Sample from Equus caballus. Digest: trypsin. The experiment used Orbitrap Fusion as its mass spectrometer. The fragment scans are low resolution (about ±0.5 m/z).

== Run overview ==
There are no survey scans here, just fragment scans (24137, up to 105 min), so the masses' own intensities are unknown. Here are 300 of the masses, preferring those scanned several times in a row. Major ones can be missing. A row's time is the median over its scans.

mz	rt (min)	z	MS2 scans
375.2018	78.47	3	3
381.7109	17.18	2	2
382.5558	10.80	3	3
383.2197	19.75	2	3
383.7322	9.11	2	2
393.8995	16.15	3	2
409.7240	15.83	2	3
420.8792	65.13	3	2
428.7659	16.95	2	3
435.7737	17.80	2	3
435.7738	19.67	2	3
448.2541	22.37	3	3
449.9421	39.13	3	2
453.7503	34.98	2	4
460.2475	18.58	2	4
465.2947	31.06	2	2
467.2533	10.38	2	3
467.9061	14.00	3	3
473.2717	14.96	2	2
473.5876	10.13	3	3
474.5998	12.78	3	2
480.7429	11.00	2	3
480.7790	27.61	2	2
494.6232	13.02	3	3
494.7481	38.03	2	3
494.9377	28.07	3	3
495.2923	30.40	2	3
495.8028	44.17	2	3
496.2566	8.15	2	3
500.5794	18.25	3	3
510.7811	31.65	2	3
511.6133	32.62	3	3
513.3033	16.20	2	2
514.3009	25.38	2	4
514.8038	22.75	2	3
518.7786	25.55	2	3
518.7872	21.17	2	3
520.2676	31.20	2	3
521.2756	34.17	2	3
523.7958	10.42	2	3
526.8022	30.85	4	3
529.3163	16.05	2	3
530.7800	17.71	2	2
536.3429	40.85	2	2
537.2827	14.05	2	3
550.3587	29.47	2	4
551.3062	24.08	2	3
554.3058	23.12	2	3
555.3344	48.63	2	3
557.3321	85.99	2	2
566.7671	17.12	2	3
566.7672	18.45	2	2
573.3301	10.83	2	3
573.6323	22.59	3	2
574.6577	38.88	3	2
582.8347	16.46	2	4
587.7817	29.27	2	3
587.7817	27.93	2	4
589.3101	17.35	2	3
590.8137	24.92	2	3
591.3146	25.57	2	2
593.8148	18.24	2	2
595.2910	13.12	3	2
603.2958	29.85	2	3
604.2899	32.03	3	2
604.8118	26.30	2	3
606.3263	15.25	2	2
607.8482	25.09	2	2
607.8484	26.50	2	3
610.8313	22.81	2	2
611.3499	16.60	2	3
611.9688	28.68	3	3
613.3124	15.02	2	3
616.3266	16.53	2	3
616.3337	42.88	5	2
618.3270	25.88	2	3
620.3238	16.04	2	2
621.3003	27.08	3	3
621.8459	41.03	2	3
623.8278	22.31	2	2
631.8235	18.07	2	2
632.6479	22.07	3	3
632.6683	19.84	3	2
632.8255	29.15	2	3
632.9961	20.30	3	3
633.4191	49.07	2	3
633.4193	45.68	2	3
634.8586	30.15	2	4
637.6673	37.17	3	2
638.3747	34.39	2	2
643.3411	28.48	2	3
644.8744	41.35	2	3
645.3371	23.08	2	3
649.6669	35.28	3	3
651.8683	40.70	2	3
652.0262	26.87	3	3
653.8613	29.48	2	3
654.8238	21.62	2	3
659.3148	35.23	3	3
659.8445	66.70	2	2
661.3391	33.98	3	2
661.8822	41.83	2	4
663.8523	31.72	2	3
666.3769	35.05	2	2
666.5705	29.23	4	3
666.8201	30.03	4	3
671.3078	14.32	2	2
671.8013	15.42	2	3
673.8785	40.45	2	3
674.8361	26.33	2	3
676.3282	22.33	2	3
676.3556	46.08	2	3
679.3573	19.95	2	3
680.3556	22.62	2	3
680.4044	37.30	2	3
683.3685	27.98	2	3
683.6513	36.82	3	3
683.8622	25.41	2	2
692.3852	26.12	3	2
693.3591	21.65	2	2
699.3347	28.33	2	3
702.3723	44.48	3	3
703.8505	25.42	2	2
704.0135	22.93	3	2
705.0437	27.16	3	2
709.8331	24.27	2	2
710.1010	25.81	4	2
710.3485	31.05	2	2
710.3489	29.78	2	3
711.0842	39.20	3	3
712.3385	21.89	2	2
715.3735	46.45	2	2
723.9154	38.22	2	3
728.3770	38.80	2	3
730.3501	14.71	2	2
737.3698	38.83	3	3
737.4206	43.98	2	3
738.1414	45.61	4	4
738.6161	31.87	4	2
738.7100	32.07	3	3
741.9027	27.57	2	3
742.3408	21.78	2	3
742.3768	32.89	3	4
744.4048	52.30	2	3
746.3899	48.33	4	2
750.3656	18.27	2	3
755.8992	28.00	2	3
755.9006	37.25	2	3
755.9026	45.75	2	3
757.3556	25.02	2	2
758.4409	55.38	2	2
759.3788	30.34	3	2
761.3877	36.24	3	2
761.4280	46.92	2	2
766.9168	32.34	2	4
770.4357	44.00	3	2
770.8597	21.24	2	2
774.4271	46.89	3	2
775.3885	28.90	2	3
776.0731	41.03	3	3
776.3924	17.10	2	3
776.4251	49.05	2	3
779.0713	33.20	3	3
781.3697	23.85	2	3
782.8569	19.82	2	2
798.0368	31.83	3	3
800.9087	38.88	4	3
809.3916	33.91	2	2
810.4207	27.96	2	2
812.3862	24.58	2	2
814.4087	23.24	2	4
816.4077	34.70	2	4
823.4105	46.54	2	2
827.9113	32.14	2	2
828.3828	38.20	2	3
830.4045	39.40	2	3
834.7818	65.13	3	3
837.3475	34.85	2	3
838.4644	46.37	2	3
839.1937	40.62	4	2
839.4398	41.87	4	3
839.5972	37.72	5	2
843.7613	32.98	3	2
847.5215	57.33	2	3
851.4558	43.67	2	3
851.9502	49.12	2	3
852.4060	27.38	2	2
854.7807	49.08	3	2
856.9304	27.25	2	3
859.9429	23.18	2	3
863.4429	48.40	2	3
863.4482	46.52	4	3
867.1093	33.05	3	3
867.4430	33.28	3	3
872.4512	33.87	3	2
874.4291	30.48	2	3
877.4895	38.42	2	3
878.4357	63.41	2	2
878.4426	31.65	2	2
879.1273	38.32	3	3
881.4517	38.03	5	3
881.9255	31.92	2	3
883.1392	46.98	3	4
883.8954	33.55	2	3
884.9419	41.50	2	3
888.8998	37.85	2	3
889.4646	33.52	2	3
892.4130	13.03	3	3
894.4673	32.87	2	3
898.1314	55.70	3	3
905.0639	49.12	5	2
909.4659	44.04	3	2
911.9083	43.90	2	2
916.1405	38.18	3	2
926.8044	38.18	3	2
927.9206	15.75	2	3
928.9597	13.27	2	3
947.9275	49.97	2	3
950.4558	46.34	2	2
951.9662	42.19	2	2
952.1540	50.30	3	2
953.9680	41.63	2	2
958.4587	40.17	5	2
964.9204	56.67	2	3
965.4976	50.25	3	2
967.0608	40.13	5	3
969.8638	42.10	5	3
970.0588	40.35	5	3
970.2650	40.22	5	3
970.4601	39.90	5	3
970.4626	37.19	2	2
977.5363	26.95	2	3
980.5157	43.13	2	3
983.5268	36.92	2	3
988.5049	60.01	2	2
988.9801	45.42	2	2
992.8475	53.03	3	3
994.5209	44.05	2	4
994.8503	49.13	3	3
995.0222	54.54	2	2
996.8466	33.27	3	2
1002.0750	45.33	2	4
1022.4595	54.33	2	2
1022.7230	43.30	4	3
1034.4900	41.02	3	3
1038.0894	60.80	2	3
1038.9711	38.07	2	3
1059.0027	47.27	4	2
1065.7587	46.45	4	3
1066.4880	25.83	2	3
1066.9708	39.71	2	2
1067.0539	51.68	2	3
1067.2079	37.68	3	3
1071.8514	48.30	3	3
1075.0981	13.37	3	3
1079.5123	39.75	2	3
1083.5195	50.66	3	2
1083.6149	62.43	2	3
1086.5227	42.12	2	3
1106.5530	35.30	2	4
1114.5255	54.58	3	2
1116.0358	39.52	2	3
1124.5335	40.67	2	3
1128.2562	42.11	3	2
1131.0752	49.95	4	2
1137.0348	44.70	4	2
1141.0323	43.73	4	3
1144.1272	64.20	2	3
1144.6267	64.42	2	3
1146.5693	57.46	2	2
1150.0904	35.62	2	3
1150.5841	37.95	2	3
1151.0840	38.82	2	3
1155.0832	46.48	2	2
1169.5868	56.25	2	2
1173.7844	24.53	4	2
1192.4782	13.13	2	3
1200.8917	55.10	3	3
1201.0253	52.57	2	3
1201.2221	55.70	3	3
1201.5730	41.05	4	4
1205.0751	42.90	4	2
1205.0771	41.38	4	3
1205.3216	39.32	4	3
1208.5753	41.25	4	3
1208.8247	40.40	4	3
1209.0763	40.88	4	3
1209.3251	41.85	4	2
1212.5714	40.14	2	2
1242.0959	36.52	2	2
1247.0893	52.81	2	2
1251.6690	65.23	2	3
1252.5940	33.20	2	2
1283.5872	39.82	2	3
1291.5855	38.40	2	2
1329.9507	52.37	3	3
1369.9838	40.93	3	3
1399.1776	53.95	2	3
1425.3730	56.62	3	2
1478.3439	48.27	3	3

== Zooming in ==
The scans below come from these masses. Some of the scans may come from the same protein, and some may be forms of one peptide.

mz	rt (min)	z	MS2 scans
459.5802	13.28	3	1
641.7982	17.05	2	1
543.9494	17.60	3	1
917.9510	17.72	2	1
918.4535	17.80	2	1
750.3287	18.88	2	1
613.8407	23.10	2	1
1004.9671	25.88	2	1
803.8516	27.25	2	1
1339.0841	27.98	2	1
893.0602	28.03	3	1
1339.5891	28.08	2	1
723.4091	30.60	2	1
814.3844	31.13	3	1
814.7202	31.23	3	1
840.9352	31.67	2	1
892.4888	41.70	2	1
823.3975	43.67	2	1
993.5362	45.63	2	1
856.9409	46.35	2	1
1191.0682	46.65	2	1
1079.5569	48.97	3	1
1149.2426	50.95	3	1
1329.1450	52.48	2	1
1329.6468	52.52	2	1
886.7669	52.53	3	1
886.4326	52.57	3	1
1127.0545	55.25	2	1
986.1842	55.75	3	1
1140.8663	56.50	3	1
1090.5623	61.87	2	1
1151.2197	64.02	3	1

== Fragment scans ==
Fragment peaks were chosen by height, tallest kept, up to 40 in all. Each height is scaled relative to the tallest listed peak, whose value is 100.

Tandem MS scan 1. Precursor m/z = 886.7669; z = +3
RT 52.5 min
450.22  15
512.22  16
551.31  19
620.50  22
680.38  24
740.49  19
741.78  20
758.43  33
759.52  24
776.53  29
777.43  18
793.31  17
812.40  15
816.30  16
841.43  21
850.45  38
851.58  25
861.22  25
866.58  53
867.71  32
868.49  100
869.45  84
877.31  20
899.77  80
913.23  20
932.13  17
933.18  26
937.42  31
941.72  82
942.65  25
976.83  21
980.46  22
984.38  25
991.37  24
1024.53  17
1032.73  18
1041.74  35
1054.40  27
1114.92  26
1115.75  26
Peptide matches: {"SLDIFTVGGSGDGLVTNSAWETFQR via the M+1 peak": "98%"}
Protein: Laminin subunit beta-1 (LAMB1, A0A9L0TN67)
Identified fragments: 450.22 y3, 551.31 y4, 620.50 y10^2, 680.38 y5, 758.43 b7-18, 776.53 b7, 777.43 b7 isotope, 812.40 y14^2, 861.22 b18^2, 866.58 y6, 867.71 y6 isotope, 913.23 y17^2, 937.42 y7, 941.72 y18^2, 991.37 y19^2, 1024.53 y8, 1032.73 y20-18^2, 1041.74 y20^2, 1054.40 b21^2

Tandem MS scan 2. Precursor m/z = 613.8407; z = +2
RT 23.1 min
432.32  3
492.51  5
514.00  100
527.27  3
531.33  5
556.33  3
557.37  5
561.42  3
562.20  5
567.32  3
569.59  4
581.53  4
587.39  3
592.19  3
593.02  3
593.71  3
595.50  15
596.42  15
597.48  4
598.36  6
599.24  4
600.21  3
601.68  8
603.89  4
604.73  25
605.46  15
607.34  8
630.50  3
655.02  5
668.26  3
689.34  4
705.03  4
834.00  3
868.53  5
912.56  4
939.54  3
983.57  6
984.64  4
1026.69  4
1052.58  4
Peptide matches: {"LSPAEEQLALR": "65%", "something else": "35%"}
Protein: Urocanate hydratase (UROC1, A0A9L0R887), if the peptide is right
Identified fragments: 514.00 y9^2, 604.73 parent-18^2, 868.53 b8, 912.56 y8-17, 939.54 b9, 1026.69 y9, 1052.58 b10

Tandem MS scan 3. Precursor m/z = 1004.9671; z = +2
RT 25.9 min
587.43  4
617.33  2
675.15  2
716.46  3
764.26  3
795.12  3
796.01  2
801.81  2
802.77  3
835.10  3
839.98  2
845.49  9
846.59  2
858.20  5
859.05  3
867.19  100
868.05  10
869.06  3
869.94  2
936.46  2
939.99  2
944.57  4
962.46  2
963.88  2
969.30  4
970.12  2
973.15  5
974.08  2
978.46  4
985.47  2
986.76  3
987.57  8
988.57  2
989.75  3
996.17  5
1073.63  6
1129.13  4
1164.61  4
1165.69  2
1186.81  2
Peptide matches: {"FEPSSQM[+15.9949]IEVEEGQNLR": "90%"}
Protein: Prealbumin-like fold domain-containing protein (LOC100053583, A0A3Q2HBL8)
Identified fragments: 587.43 y5, 716.46 y6, 845.49 y7, 846.59 y7 isotope, 867.19 y15^2, 936.46 b8, 944.57 y8, 1073.63 y9, 1164.61 b10, 1165.69 b10 isotope, 1186.81 y10

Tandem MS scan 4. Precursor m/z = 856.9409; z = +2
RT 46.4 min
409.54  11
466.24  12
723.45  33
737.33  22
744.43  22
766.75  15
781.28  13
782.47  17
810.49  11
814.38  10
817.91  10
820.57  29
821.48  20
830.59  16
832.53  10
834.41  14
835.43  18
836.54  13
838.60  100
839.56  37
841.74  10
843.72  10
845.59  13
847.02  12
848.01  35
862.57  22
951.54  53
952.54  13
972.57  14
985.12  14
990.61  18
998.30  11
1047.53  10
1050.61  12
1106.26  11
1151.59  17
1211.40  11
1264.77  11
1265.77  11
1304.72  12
Peptide matches: {"EGYVLTVVEGTVGDFK": "99%"}
Protein: Prealbumin-like fold domain-containing protein (LOC100053583, A0A3Q2HBL8)
Identified fragments: 466.24 y4, 723.45 y7, 744.43 b7-18, 834.41 y8-18, 835.43 y8-17, 848.01 parent-18^2, 951.54 y9, 952.54 y9 isotope, 972.57 b9-18, 990.61 b9, 1047.53 b10, 1050.61 y10, 1151.59 y11, 1264.77 y12, 1304.72 b13

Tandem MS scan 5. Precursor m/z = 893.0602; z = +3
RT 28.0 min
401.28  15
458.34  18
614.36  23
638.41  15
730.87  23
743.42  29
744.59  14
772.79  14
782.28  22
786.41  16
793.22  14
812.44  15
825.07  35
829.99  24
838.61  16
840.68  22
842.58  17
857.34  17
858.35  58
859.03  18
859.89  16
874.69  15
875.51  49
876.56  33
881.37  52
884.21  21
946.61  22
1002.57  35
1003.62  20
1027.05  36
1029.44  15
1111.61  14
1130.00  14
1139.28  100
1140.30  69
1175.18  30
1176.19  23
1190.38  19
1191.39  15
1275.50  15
Peptide matches: {"GIETPQC[+57.0215]DQSTGQC[+57.0215]IC[+57.0215]VEGVEGPR": "90%"}
Protein: Laminin subunit beta-1 (LAMB1, A0A9L0TN67)
Identified fragments: 401.28 b4, 458.34 y4, 614.36 y6, 730.87 y13^2, 743.42 y7, 744.59 y7 isotope, 782.28 b14^2, 786.41 b7, 825.07 y15^2, 838.61 b15^2, 842.58 y8, 946.61 y17^2, 1002.57 y9, 1003.62 y9 isotope, 1029.44 b9, 1139.28 y20^2, 1175.18 b21^2

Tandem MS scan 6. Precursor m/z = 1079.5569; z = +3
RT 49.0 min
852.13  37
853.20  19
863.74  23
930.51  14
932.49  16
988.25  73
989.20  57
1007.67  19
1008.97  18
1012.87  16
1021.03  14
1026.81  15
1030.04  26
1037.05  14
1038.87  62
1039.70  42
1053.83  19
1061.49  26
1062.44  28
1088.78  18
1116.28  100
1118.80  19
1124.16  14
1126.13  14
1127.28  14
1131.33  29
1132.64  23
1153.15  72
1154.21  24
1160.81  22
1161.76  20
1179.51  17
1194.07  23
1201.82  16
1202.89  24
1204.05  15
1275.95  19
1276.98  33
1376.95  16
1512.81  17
Peptide matches: not identified

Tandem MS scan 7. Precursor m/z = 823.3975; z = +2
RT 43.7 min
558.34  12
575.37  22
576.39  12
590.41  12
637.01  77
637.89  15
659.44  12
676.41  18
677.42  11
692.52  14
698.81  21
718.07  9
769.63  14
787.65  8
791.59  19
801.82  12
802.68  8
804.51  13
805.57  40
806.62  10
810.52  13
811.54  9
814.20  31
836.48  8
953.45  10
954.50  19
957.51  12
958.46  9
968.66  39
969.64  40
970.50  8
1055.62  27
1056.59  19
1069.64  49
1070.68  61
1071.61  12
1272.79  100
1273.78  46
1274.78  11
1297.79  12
Peptide matches: no confident match

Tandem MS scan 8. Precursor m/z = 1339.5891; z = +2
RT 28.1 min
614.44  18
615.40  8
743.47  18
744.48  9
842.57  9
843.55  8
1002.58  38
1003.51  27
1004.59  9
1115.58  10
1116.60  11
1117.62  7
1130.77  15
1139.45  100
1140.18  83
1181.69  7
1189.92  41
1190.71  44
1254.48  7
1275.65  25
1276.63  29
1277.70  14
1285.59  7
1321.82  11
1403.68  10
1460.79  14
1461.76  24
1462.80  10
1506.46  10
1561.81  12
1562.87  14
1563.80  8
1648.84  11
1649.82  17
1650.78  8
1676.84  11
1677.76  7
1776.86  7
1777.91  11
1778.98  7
Peptide matches: {"GIETPQC[+57.0215]DQSTGQC[+57.0215]IC[+57.0215]VEGVEGPR via the M+1 peak": "80%", "GIETPQC[+57.0215]DQSTGQ[+0.9840]C[+57.0215]IC[+57.0215]VEGVEGPR": "10%"}
Protein: Laminin subunit beta-1 (LAMB1, A0A9L0TN67)
Identified fragments (best match): 614.44 y6, 615.40 y6 isotope, 743.47 y7, 744.48 y7 isotope, 842.57 y8, 1002.58 y9, 1003.51 y9 isotope, 1115.58 y10, 1116.60 b10, 1117.62 b10 isotope, 1139.45 y20^2, 1189.92 y21^2, 1254.48 y22^2, 1275.65 y11, 1403.68 y12, 1460.79 y13, 1561.81 y14, 1648.84 y15, 1776.86 y16

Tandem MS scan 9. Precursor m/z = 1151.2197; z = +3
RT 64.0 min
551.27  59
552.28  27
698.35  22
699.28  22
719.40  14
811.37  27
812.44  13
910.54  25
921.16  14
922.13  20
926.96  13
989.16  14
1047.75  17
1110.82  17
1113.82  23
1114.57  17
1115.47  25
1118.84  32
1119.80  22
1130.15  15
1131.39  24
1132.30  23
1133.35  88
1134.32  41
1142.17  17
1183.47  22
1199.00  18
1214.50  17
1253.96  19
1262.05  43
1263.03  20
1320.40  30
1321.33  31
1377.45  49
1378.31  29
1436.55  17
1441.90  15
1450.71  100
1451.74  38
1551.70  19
Peptide matches: {"LELPQ[+0.9840]YTSSDSDVDSPYTLIDSLVLM[+15.9949]PFC[+57.0215]K via the M+1 peak": "55%", "LELPQYTSSDSDVDSPYTLIDSLVLM[+15.9949]PFC[+57.0215]K via the M+2 peak": "30%"}
Protein: Laminin subunit beta-1 (LAMB1, A0A9L0TN67)
Identified fragments (best match): 551.27 y4, 552.28 y4 isotope, 698.35 y5, 811.37 y6, 812.44 y6 isotope, 910.54 y7, 1113.82 b20^2, 1115.47 y19^2, 1214.50 b22^2, 1262.05 b23-18^2, 1320.40 b24^2, 1377.45 b25^2, 1436.55 b13, 1441.90 b26-18^2, 1450.71 b26^2, 1451.74 y12, 1551.70 b14

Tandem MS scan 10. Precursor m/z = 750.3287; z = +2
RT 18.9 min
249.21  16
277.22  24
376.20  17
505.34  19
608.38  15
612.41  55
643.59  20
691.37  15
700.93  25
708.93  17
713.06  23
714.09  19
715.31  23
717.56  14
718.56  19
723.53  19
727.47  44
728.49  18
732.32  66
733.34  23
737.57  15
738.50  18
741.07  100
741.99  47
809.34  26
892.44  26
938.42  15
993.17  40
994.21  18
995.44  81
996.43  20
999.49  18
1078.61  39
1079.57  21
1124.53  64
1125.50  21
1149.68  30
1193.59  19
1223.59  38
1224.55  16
Peptide matches: {"LYVEGENC[+57.0215]DIC[+57.0215]K": "99%"}
Protein: Laminin subunit beta-1 (LAMB1, A0A9L0TN67)
Identified fragments: 249.21 a2, 277.22 b2, 376.20 b3, 505.34 b4, 612.41 y10^2, 691.37 b6, 741.07 parent-18^2, 809.34 y6, 938.42 y7, 995.44 y8, 996.43 y8 isotope, 1124.53 y9, 1125.50 y9 isotope, 1193.59 b10, 1223.59 y10, 1224.55 y10 isotope

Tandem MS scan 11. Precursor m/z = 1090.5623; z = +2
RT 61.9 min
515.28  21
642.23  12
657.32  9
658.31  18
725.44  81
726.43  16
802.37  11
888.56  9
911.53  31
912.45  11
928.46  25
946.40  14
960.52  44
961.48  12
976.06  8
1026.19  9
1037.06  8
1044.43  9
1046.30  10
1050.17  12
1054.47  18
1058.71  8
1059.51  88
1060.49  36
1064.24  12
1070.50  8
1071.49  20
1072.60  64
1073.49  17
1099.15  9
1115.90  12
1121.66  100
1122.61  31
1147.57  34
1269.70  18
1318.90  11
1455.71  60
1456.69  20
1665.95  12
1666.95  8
Peptide matches: {"[+42.0106]-SSLQALC[+57.0215]SGLPLWPLPENR": "90%"}
Protein: Urocanate hydratase (UROC1, A0A9L0R887)
Identified fragments: 515.28 y4, 642.23 b6, 725.44 y6, 726.43 y6 isotope, 802.37 b7, 911.53 y7, 912.45 y7 isotope, 928.46 b9-18, 946.40 b9, 1026.19 y18^2, 1059.51 b10, 1060.49 b10 isotope, 1121.66 y9, 1122.61 y9 isotope, 1269.70 b12, 1455.71 b13, 1456.69 b13 isotope, 1665.95 b15, 1666.95 b15 isotope

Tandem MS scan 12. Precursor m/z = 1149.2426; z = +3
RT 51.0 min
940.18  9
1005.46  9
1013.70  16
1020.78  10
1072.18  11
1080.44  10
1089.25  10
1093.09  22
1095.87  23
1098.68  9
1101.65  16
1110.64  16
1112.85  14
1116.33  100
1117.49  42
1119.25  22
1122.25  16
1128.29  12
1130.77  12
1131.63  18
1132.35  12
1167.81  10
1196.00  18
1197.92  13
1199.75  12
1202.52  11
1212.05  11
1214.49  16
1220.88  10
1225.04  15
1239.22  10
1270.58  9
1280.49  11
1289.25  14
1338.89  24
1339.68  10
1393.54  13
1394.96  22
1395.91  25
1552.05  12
Peptide matches: {"DKVEALIVEGESQFRENQEEQAGLLDELAGK via the M+1 peak": "90%"}
Protein: Laminin subunit beta-1 (LAMB1, A0A9L0TN67)
Identified fragments: 1101.65 b19^2, 1131.63 y20^2, 1196.00 y21^2, 1225.04 y22^2, 1270.58 b12, 1289.25 y23^2, 1338.89 y24^2, 1552.05 y28^2

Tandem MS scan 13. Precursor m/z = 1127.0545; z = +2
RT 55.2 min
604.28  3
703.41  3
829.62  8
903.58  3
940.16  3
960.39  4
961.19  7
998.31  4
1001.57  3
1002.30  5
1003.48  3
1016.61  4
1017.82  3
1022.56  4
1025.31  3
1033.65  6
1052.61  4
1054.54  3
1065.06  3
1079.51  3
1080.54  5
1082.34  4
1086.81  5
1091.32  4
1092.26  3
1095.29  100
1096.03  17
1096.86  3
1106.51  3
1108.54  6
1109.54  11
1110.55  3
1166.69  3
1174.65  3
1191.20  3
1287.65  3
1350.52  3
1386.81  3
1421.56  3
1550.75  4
Peptide matches: {"AM[+15.9949]DFDRDVLSALAEVEQLSK": "99%"}
Protein: Laminin subunit beta-1 (LAMB1, A0A9L0TN67)
Identified fragments: 604.28 y5, 703.41 y6, 829.62 y15^2, 903.58 y8, 1016.61 y9, 1079.51 b9, 1166.69 b10, 1174.65 y11, 1287.65 y12, 1350.52 b12, 1386.81 y13, 1421.56 b13, 1550.75 b14

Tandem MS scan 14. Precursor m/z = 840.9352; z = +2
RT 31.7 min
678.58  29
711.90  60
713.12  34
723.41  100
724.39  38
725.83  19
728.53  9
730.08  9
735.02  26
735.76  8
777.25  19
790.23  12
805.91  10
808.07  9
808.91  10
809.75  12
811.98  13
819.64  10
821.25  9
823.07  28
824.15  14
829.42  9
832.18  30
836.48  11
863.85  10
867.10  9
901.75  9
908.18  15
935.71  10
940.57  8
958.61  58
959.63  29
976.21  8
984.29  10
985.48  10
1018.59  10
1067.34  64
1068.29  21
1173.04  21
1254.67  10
Peptide matches: {"LVITN[+0.9840]GM[+15.9949]VIPNYSSR": "80%", "something else": "20%"}
Protein: Urocanate hydratase (UROC1, A0A9L0R887), if the peptide is right
Identified fragments: 678.58 y12^2, 723.41 y6, 724.39 y6 isotope, 735.02 y13^2, 832.18 parent-18^2, 836.48 y7, 935.71 y8, 940.57 b9-18, 958.61 b9, 959.63 b9 isotope, 1254.67 y11

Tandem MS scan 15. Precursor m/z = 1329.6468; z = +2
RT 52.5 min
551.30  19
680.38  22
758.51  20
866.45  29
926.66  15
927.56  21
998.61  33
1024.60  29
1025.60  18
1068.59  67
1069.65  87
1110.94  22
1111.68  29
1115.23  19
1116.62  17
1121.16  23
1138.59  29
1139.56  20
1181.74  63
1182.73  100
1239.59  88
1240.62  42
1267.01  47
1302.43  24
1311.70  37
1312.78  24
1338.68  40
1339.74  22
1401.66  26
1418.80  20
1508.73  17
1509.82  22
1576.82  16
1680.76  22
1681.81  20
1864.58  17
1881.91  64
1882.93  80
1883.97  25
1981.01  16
Peptide matches: {"SLDIFTVGGSGDGLVTNSAWETFQR via the M+1 peak": "99%"}
Protein: Laminin subunit beta-1 (LAMB1, A0A9L0TN67)
Identified fragments: 551.30 y4, 680.38 y5, 758.51 b7-18, 866.45 y6, 1024.60 y8, 1025.60 y8 isotope, 1115.23 y21^2, 1138.59 y9, 1139.56 y9 isotope, 1239.59 y10, 1240.62 y10 isotope, 1338.68 y11, 1339.74 y11 isotope, 1418.80 b15, 1508.73 y13, 1680.76 y15, 1681.81 y15 isotope, 1881.91 y18, 1882.93 y18 isotope, 1981.01 y19

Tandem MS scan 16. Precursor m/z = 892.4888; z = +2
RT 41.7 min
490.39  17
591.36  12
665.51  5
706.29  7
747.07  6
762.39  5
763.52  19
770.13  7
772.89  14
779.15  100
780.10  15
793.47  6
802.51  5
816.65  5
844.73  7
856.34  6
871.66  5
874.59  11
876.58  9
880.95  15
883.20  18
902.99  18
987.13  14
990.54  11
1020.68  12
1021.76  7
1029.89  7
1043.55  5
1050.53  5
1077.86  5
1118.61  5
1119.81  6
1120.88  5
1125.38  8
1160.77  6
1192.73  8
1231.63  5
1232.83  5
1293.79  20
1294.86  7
Peptide matches: {"ILPDILQNIGDTPM[+15.9949]VK via the M+1 peak": "85%", "ILPDILQNIGDTP[+15.9949]MVK via the M+1 peak": "15%"}
Protein: Cystathionine beta-synthase (LOC100146156, A0A9R8NCK6)
Identified fragments (best match): 490.39 y4, 591.36 y5, 665.51 b6, 706.29 y6, 763.52 y7, 779.15 y14^2, 793.47 b7, 876.58 y8, 883.20 parent-18^2, 990.54 y9, 1020.68 b9, 1021.76 b9 isotope, 1118.61 y10, 1192.73 b11, 1231.63 y11, 1293.79 b12, 1294.86 b12 isotope

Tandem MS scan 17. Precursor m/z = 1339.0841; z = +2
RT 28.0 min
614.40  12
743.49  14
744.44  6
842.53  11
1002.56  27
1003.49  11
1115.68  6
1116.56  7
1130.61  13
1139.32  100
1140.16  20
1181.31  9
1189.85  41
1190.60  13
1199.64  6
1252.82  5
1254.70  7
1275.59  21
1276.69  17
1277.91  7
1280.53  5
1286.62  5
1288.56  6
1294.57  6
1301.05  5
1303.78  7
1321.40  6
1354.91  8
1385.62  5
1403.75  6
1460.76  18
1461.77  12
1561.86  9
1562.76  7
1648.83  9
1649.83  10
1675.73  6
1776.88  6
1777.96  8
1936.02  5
Same neutral mass as scan 5, in a different charge state and at about the same time. The peaks in common include scan 5's y6, y7, y8, y9 and y20^2.
Peptide matches: {"GIETPQC[+57.0215]DQSTGQC[+57.0215]IC[+57.0215]VEGVEGPR": "99%"}
Protein: Laminin subunit beta-1 (LAMB1, A0A9L0TN67)
Identified fragments: 614.40 y6, 743.49 y7, 744.44 y7 isotope, 842.53 y8, 1002.56 y9, 1003.49 y9 isotope, 1115.68 y10, 1116.56 b10, 1139.32 y20^2, 1189.85 y21^2, 1199.64 b11-18, 1275.59 y11, 1276.69 y11 isotope, 1403.75 y12, 1460.76 y13, 1461.77 y13 isotope, 1561.86 y14, 1648.83 y15, 1649.83 y15 isotope, 1675.73 b15, 1776.88 y16

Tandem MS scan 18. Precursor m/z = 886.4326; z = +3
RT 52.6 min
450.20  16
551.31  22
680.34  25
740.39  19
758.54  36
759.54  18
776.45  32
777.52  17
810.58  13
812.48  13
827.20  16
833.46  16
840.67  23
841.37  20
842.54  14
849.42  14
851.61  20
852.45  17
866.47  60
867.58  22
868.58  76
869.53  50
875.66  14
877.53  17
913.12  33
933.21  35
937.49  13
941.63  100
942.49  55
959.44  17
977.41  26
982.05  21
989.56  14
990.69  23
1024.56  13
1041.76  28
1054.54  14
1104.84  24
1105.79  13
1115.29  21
Peptide matches: {"SLDIFTVGGSGDGLVTNSAWETFQR": "99%"}
Protein: Laminin subunit beta-1 (LAMB1, A0A9L0TN67)
Identified fragments: 450.20 y3, 551.31 y4, 680.34 y5, 776.45 b7, 777.52 b7 isotope, 812.48 y14^2, 833.46 b8, 841.37 y15^2, 849.42 y6-17, 866.47 y6, 867.58 y6 isotope, 913.12 y17^2, 937.49 y7, 941.63 y18^2, 959.44 b10-18, 977.41 b10, 989.56 b20^2, 1024.56 y8, 1041.76 y20^2, 1104.84 b22^2, 1115.29 y21^2

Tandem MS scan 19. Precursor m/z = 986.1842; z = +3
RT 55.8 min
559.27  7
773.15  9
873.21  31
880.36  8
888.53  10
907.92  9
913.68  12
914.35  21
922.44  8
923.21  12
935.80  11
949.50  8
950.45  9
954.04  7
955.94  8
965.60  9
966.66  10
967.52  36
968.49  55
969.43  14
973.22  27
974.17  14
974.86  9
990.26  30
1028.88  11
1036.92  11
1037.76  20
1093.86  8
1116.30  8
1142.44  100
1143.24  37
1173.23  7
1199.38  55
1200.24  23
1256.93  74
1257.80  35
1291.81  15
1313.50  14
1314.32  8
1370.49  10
Peptide matches: {"SENLDNPIQTVSLGQSVFFHFPPLLR via the M+1 peak": "90%"}
Protein: Prealbumin-like fold domain-containing protein (LOC100053583, A0A3Q2HBL8)
Identified fragments: 559.27 b5, 773.15 y13^2, 873.21 y15^2, 922.44 y16^2, 965.60 b18^2, 973.22 y17^2, 1036.92 y18^2, 1093.86 y19^2, 1142.44 y20^2, 1199.38 y21^2, 1256.93 y22^2, 1313.50 y23^2, 1370.49 y24^2

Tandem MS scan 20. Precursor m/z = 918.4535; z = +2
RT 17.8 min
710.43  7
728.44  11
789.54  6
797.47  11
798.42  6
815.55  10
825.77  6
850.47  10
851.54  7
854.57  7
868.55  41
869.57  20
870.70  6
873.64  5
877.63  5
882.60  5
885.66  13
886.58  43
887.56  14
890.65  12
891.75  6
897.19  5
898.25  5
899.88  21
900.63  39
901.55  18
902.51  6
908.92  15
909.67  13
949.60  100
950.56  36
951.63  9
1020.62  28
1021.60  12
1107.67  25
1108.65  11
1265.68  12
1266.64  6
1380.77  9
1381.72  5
Peptide matches: {"ALQAADGTSAPSM[+15.9949]TSAALR via the M+1 peak": "85%", "ALQAADGTSAP[+15.9949]SMTSAALR via the M+1 peak": "5%"}
Protein: NADP-dependent oxidoreductase domain-containing protein (F7C0U4)
Identified fragments (best match): 710.43 b8-18, 728.44 b8, 797.47 b9-18, 815.55 b9, 868.55 b10-18, 869.57 b10-18 isotope, 873.64 y18-18^2, 882.60 y18^2, 886.58 b10, 887.56 b10 isotope, 908.92 parent-18^2, 949.60 y9, 950.56 y9 isotope, 1020.62 y10, 1021.60 y10 isotope, 1107.67 y11, 1108.65 y11 isotope, 1265.68 y13, 1266.64 y13 isotope, 1380.77 y14, 1381.72 y14 isotope

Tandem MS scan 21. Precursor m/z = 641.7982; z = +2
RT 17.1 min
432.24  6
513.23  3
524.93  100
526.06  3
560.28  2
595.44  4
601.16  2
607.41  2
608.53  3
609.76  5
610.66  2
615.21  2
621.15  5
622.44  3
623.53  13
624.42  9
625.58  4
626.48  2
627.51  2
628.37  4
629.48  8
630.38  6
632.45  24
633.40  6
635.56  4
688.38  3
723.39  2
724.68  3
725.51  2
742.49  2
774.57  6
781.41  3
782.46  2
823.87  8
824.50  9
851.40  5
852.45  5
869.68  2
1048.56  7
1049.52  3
Peptide matches: {"AYPVEQYPC[+57.0215]R": "99%"}
Protein: Urocanate hydratase (UROC1, A0A9L0R887)
Identified fragments: 432.24 y3, 524.93 y8^2, 560.28 b5, 595.44 y4, 688.38 b6, 723.39 y5, 851.40 b7, 852.45 y6, 1048.56 y8, 1049.52 y8 isotope

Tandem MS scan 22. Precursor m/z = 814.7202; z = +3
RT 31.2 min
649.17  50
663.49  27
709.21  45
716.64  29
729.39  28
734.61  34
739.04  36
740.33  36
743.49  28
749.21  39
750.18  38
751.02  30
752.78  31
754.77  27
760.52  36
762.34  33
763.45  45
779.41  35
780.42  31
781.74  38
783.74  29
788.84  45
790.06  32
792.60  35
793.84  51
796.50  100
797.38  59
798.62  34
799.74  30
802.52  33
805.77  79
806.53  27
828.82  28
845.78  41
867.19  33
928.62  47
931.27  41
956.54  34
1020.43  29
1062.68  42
Peptide matches: {"EFRFEPSSQM[+15.9949]IEVEEGQNLR via the M+1 peak": "35%", "something else": "65%"}
Protein: Prealbumin-like fold domain-containing protein (LOC100053583, A0A3Q2HBL8), if the peptide is right
Identified fragments: 709.21 b5, 867.19 y15^2, 956.54 b16^2, 1020.43 b17^2

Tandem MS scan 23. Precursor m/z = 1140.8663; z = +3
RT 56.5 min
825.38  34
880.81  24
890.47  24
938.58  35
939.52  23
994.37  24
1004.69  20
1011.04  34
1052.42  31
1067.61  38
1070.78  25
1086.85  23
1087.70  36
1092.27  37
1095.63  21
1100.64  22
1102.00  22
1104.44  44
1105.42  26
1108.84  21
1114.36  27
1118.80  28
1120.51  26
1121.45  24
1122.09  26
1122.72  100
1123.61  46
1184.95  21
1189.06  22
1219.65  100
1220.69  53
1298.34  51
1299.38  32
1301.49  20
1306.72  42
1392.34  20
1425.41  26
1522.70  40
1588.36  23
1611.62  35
Peptide matches: {"TQYM[+15.9949]DGINLDIEQELSC[+57.0215]SSPEYDALTALVK via the M+1 peak": "60%", "something else": "40%"}
Protein: Di-N-acetylchitobiase (CTBS, F6TSN2), if the peptide is right
Identified fragments: 825.38 b7, 890.47 b15^2, 1052.42 b9, 1070.78 y19^2, 1122.72 y10, 1123.61 y10 isotope, 1184.95 y21^2, 1219.65 y11, 1220.69 y11 isotope, 1298.34 y23^2, 1306.72 y12

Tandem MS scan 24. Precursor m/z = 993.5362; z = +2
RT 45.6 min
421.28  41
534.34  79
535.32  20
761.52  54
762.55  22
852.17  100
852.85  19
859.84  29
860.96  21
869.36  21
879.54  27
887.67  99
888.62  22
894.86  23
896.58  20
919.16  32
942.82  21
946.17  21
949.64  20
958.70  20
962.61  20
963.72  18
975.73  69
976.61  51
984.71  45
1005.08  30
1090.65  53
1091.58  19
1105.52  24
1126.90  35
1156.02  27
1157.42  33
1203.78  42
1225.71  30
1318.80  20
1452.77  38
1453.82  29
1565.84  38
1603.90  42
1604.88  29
Peptide matches: {"VIAVGNNDIDDVNIIVFR": "99%"}
Protein: Prealbumin-like fold domain-containing protein (LOC100053583, A0A3Q2HBL8)
Identified fragments: 421.28 y3, 534.34 y4, 535.32 y4 isotope, 761.52 y6, 762.55 y6 isotope, 852.17 y15^2, 879.54 b9-17, 887.67 y16^2, 896.58 b9, 975.73 y8, 976.61 y8 isotope, 984.71 parent-18^2, 1090.65 y9, 1091.58 y9 isotope, 1203.78 y10, 1225.71 b12, 1318.80 y11, 1452.77 b14, 1453.82 b14 isotope, 1565.84 b15, 1603.90 y14, 1604.88 y14 isotope

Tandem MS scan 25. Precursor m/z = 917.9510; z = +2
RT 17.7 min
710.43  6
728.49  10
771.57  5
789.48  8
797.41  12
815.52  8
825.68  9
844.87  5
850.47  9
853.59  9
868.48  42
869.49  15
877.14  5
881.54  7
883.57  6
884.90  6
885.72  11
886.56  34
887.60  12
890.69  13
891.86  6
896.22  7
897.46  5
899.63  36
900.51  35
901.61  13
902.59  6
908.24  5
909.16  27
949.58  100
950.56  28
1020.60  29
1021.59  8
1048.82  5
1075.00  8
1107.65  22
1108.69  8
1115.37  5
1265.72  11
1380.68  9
Peptide matches: {"ALQAADGTSAPSM[+15.9949]TSAALR": "90%"}
Protein: NADP-dependent oxidoreductase domain-containing protein (F7C0U4)
Identified fragments: 710.43 b8-18, 728.49 b8, 797.41 b9-18, 815.52 b9, 868.48 b10-18, 886.56 b10, 887.60 b10 isotope, 909.16 parent-18^2, 949.58 y9, 950.56 y9 isotope, 1020.60 y10, 1021.59 y10 isotope, 1107.65 y11, 1108.69 y11 isotope, 1265.72 y13, 1380.68 y14

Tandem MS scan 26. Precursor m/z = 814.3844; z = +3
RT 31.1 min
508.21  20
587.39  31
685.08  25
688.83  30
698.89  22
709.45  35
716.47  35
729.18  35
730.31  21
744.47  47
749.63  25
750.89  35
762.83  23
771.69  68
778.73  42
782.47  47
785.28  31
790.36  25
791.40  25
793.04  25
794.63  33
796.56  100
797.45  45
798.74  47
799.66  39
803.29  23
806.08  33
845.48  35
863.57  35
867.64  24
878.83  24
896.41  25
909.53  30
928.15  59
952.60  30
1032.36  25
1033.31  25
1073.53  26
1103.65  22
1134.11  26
Relative to scan 3, the neutral mass is about 432.21 Da heavier. The peaks in common include that scan's y5, y6, y7 and y9.
Peptide matches: {"EFRFEPSSQM[+15.9949]IEVEEGQNLR": "90%"}
Protein: Prealbumin-like fold domain-containing protein (LOC100053583, A0A3Q2HBL8)
Identified fragments: 587.39 y5, 685.08 b11^2, 709.45 b5, 716.47 y6, 749.63 b12^2, 771.69 y19^3, 798.74 b13^2, 845.48 y7, 863.57 b14^2, 928.15 b15^2, 1073.53 y9, 1134.11 b19^2

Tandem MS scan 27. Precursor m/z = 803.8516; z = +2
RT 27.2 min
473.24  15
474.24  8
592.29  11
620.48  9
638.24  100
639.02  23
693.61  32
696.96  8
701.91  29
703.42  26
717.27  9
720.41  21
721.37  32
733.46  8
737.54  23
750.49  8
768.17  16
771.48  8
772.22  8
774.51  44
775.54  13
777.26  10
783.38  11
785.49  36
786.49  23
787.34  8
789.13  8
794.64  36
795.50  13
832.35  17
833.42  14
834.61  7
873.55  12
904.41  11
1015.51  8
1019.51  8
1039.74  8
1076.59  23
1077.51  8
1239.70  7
Peptide matches: {"FGYYGDALQQEC[+57.0215]R": "99%"}
Protein: Laminin subunit beta-1 (LAMB1, A0A9L0TN67)
Identified fragments: 592.29 y4, 620.48 y10^2, 701.91 y11^2, 703.42 b6, 720.41 y5, 721.37 y12-18^2, 774.51 b7, 775.54 b7 isotope, 794.64 parent-18^2, 904.41 y7, 1015.51 b9, 1019.51 y8, 1076.59 y9, 1077.51 y9 isotope, 1239.70 y10

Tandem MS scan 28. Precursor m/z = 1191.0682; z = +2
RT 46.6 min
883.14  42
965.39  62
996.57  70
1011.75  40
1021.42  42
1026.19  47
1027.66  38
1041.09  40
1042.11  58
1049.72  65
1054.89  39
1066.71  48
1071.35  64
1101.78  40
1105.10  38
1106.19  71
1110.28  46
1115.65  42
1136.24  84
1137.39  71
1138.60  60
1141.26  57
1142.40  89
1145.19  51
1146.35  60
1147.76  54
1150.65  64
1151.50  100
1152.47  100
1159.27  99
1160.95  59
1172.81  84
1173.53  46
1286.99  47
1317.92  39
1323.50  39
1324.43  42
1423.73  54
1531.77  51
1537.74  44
Peptide matches: {"GLLGIGM[+15.9949]WNANC[+57.0215]LDYSGDPIAK": "90%"}
Protein: Di-N-acetylchitobiase (CTBS, F6TSN2)
Identified fragments: 965.39 y9, 1049.72 y19^2, 1106.19 y20^2, 1423.73 y13, 1531.77 b14, 1537.74 y14

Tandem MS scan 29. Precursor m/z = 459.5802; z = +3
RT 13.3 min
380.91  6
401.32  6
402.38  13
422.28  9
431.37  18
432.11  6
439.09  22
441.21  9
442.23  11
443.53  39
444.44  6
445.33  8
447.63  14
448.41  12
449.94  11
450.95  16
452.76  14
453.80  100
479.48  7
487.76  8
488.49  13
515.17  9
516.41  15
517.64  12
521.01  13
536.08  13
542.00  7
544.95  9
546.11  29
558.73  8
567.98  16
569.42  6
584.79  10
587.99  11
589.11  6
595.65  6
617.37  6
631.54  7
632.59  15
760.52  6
Peptide matches: {"LETDGQFALARR": "98%"}
Protein: SPG11 vesicle trafficking associated, spatacsin (SPG11, A0A5F5PNR3)
Identified fragments: 402.38 y3, 431.37 y7^2 or a4, 441.21 b4-18, 453.80 parent-18^3, 488.49 b9^2, 516.41 b5, 567.98 y10^2, 569.42 y5-17, 632.59 y11^2

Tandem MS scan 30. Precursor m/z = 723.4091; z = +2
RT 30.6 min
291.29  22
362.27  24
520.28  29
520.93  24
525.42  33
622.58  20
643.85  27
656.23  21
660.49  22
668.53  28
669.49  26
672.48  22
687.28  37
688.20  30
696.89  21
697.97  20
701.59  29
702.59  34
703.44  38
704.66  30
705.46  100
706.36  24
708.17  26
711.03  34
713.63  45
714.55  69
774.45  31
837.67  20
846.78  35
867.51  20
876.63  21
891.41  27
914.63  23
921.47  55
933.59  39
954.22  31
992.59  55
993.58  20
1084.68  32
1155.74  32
Peptide matches: {"VAIAVAFNQGIASGK": "99%"}
Protein: Urocanate hydratase (UROC1, A0A9L0R887)
Identified fragments: 291.29 y3, 362.27 y4, 525.42 b6, 660.49 y7, 672.48 b7, 714.55 parent-18^2, 774.45 y8, 914.63 b9, 921.47 y9, 992.59 y10, 993.58 y10 isotope, 1084.68 b11, 1155.74 b12

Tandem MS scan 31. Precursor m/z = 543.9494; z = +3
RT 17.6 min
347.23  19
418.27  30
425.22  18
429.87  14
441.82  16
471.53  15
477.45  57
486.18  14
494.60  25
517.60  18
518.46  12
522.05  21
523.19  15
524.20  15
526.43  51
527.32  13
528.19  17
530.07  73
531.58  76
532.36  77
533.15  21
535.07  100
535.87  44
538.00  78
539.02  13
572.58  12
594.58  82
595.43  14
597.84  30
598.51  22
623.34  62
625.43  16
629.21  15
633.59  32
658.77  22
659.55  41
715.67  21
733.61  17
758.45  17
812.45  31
Peptide matches: {"EALEEAEKAQIAAEK": "99%"}
Protein: Laminin subunit beta-1 (LAMB1, A0A9L0TN67)
Identified fragments: 347.23 y3, 418.27 y4, 425.22 b4-18, 429.87 y8^2, 477.45 y13^3 or b9-18^2, 494.60 y9^2, 530.07 y10^2, 531.58 y5, 538.00 parent-18^3, 594.58 y11^2, 625.43 b6-18, 659.55 y6, 715.67 y13^2, 733.61 b14-18^2

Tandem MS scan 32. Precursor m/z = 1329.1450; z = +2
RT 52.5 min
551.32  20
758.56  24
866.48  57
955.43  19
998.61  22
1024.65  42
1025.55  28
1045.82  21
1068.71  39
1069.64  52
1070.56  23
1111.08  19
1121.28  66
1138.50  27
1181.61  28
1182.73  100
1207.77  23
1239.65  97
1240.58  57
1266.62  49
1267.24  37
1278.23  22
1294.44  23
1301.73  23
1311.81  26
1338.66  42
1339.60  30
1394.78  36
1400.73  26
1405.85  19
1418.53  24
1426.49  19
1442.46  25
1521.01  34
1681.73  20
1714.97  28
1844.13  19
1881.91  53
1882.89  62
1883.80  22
Same neutral mass as scan 18, in a different charge state and at about the same time. Shared peaks include scan 18's y4, y6 and y8.
Peptide matches: {"SLDIFTVGGSGDGLVTNSAWETFQR": "90%"}
Protein: Laminin subunit beta-1 (LAMB1, A0A9L0TN67)
Identified fragments: 551.32 y4, 758.56 b7-18, 866.48 y6, 1024.65 y8, 1025.55 y8 isotope, 1138.50 y9, 1239.65 y10, 1240.58 y10 isotope, 1301.73 b14-18, 1338.66 y11, 1339.60 y11 isotope, 1400.73 b15-18, 1881.91 y18, 1882.89 y18 isotope

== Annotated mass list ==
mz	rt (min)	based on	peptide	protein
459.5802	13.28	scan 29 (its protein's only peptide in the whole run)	LETDGQFALARR	SPG11 (rests on one peptide)
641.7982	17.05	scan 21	AYPVEQYPC[+57.0215]R	UROC1
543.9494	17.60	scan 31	EALEEAEKAQIAAEK	LAMB1
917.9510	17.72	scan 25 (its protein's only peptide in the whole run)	ALQAADGTSAPSM[+15.9949]TSAALR	NADP-dependent oxidoreductase domain-containing protein (F7C0U4) (rests on one peptide)
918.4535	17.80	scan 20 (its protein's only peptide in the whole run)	ALQAADGTSAPSM[+15.9949]TSAALR via the M+1 peak (site uncertain)	NADP-dependent oxidoreductase domain-containing protein (F7C0U4) (rests on one peptide)
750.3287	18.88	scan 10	LYVEGENC[+57.0215]DIC[+57.0215]K	LAMB1
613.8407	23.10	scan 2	LSPAEEQLALR (uncertain)	UROC1, if the peptide is right
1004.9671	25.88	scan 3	FEPSSQM[+15.9949]IEVEEGQNLR	Prealbumin-like fold domain-containing protein (A0A3Q2HBL8)
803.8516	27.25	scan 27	FGYYGDALQQEC[+57.0215]R	LAMB1
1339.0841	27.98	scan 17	GIETPQC[+57.0215]DQSTGQC[+57.0215]IC[+57.0215]VEGVEGPR	LAMB1
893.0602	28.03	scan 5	GIETPQC[+57.0215]DQSTGQC[+57.0215]IC[+57.0215]VEGVEGPR	LAMB1
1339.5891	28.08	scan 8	GIETPQC[+57.0215]DQSTGQC[+57.0215]IC[+57.0215]VEGVEGPR via the M+1 peak (uncertain)	LAMB1
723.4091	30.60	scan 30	VAIAVAFNQGIASGK	UROC1
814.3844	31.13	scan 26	EFRFEPSSQM[+15.9949]IEVEEGQNLR	Prealbumin-like fold domain-containing protein (A0A3Q2HBL8)
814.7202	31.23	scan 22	EFRFEPSSQM[+15.9949]IEVEEGQNLR via the M+1 peak (only a guess)	Prealbumin-like fold domain-containing protein (A0A3Q2HBL8), if the peptide is right
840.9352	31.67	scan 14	LVITN[+0.9840]GM[+15.9949]VIPNYSSR (uncertain)	UROC1, if the peptide is right
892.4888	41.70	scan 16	ILPDILQNIGDTPM[+15.9949]VK via the M+1 peak (site uncertain)	Cystathionine beta-synthase (A0A9R8NCK6)
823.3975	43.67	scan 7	unlabelled	-
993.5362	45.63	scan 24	VIAVGNNDIDDVNIIVFR	Prealbumin-like fold domain-containing protein (A0A3Q2HBL8)
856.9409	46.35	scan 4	EGYVLTVVEGTVGDFK	Prealbumin-like fold domain-containing protein (A0A3Q2HBL8)
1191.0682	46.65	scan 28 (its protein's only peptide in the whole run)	GLLGIGM[+15.9949]WNANC[+57.0215]LDYSGDPIAK	CTBS (rests on one peptide)
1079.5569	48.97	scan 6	unlabelled	-
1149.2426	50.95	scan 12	DKVEALIVEGESQFRENQEEQAGLLDELAGK via the M+1 peak	LAMB1
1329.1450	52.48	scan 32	SLDIFTVGGSGDGLVTNSAWETFQR	LAMB1
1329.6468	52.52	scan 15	SLDIFTVGGSGDGLVTNSAWETFQR via the M+1 peak	LAMB1
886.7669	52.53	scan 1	SLDIFTVGGSGDGLVTNSAWETFQR via the M+1 peak	LAMB1
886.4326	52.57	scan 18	SLDIFTVGGSGDGLVTNSAWETFQR	LAMB1
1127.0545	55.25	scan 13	AM[+15.9949]DFDRDVLSALAEVEQLSK	LAMB1
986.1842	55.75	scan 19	SENLDNPIQTVSLGQSVFFHFPPLLR via the M+1 peak	Prealbumin-like fold domain-containing protein (A0A3Q2HBL8)
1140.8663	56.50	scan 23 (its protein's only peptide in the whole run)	TQYM[+15.9949]DGINLDIEQELSC[+57.0215]SSPEYDALTALVK via the M+1 peak (uncertain)	CTBS, if the peptide is right (rests on one peptide)
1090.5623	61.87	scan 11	[+42.0106]-SSLQALC[+57.0215]SGLPLWPLPENR	UROC1
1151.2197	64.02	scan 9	LELPQ[+0.9840]YTSSDSDVDSPYTLIDSLVLM[+15.9949]PFC[+57.0215]K via the M+1 peak (uncertain)	LAMB1

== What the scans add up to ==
- Scans 1, 5, 8, 9, 10, 12, 13, 15, 17, 18, 27, 31 and 32: 8 peptides of Laminin subunit beta-1 (LAMB1, A0A9L0TN67). These scans cover residues 493-504, 745-799, 1077-1089, 1201-1224, 1417-1447, 1507-1526 and 1660-1674 of its 1849 residues.
- Scans 3, 4, 19, 24 and 26: 5 peptides of Prealbumin-like fold domain-containing protein (LOC100053583, A0A3Q2HBL8). These scans cover residues 901-916, 977-996, 1080-1097 and 1125-1150 of its 1267 residues. Scan 22 may belong here too.
- Scans 11, 21 and 30: 3 peptides of Urocanate hydratase (UROC1, A0A9L0R887). These scans cover residues 2-20, 87-96 and 520-534 of its 676 residues. Scans 2 and 14 may belong here too.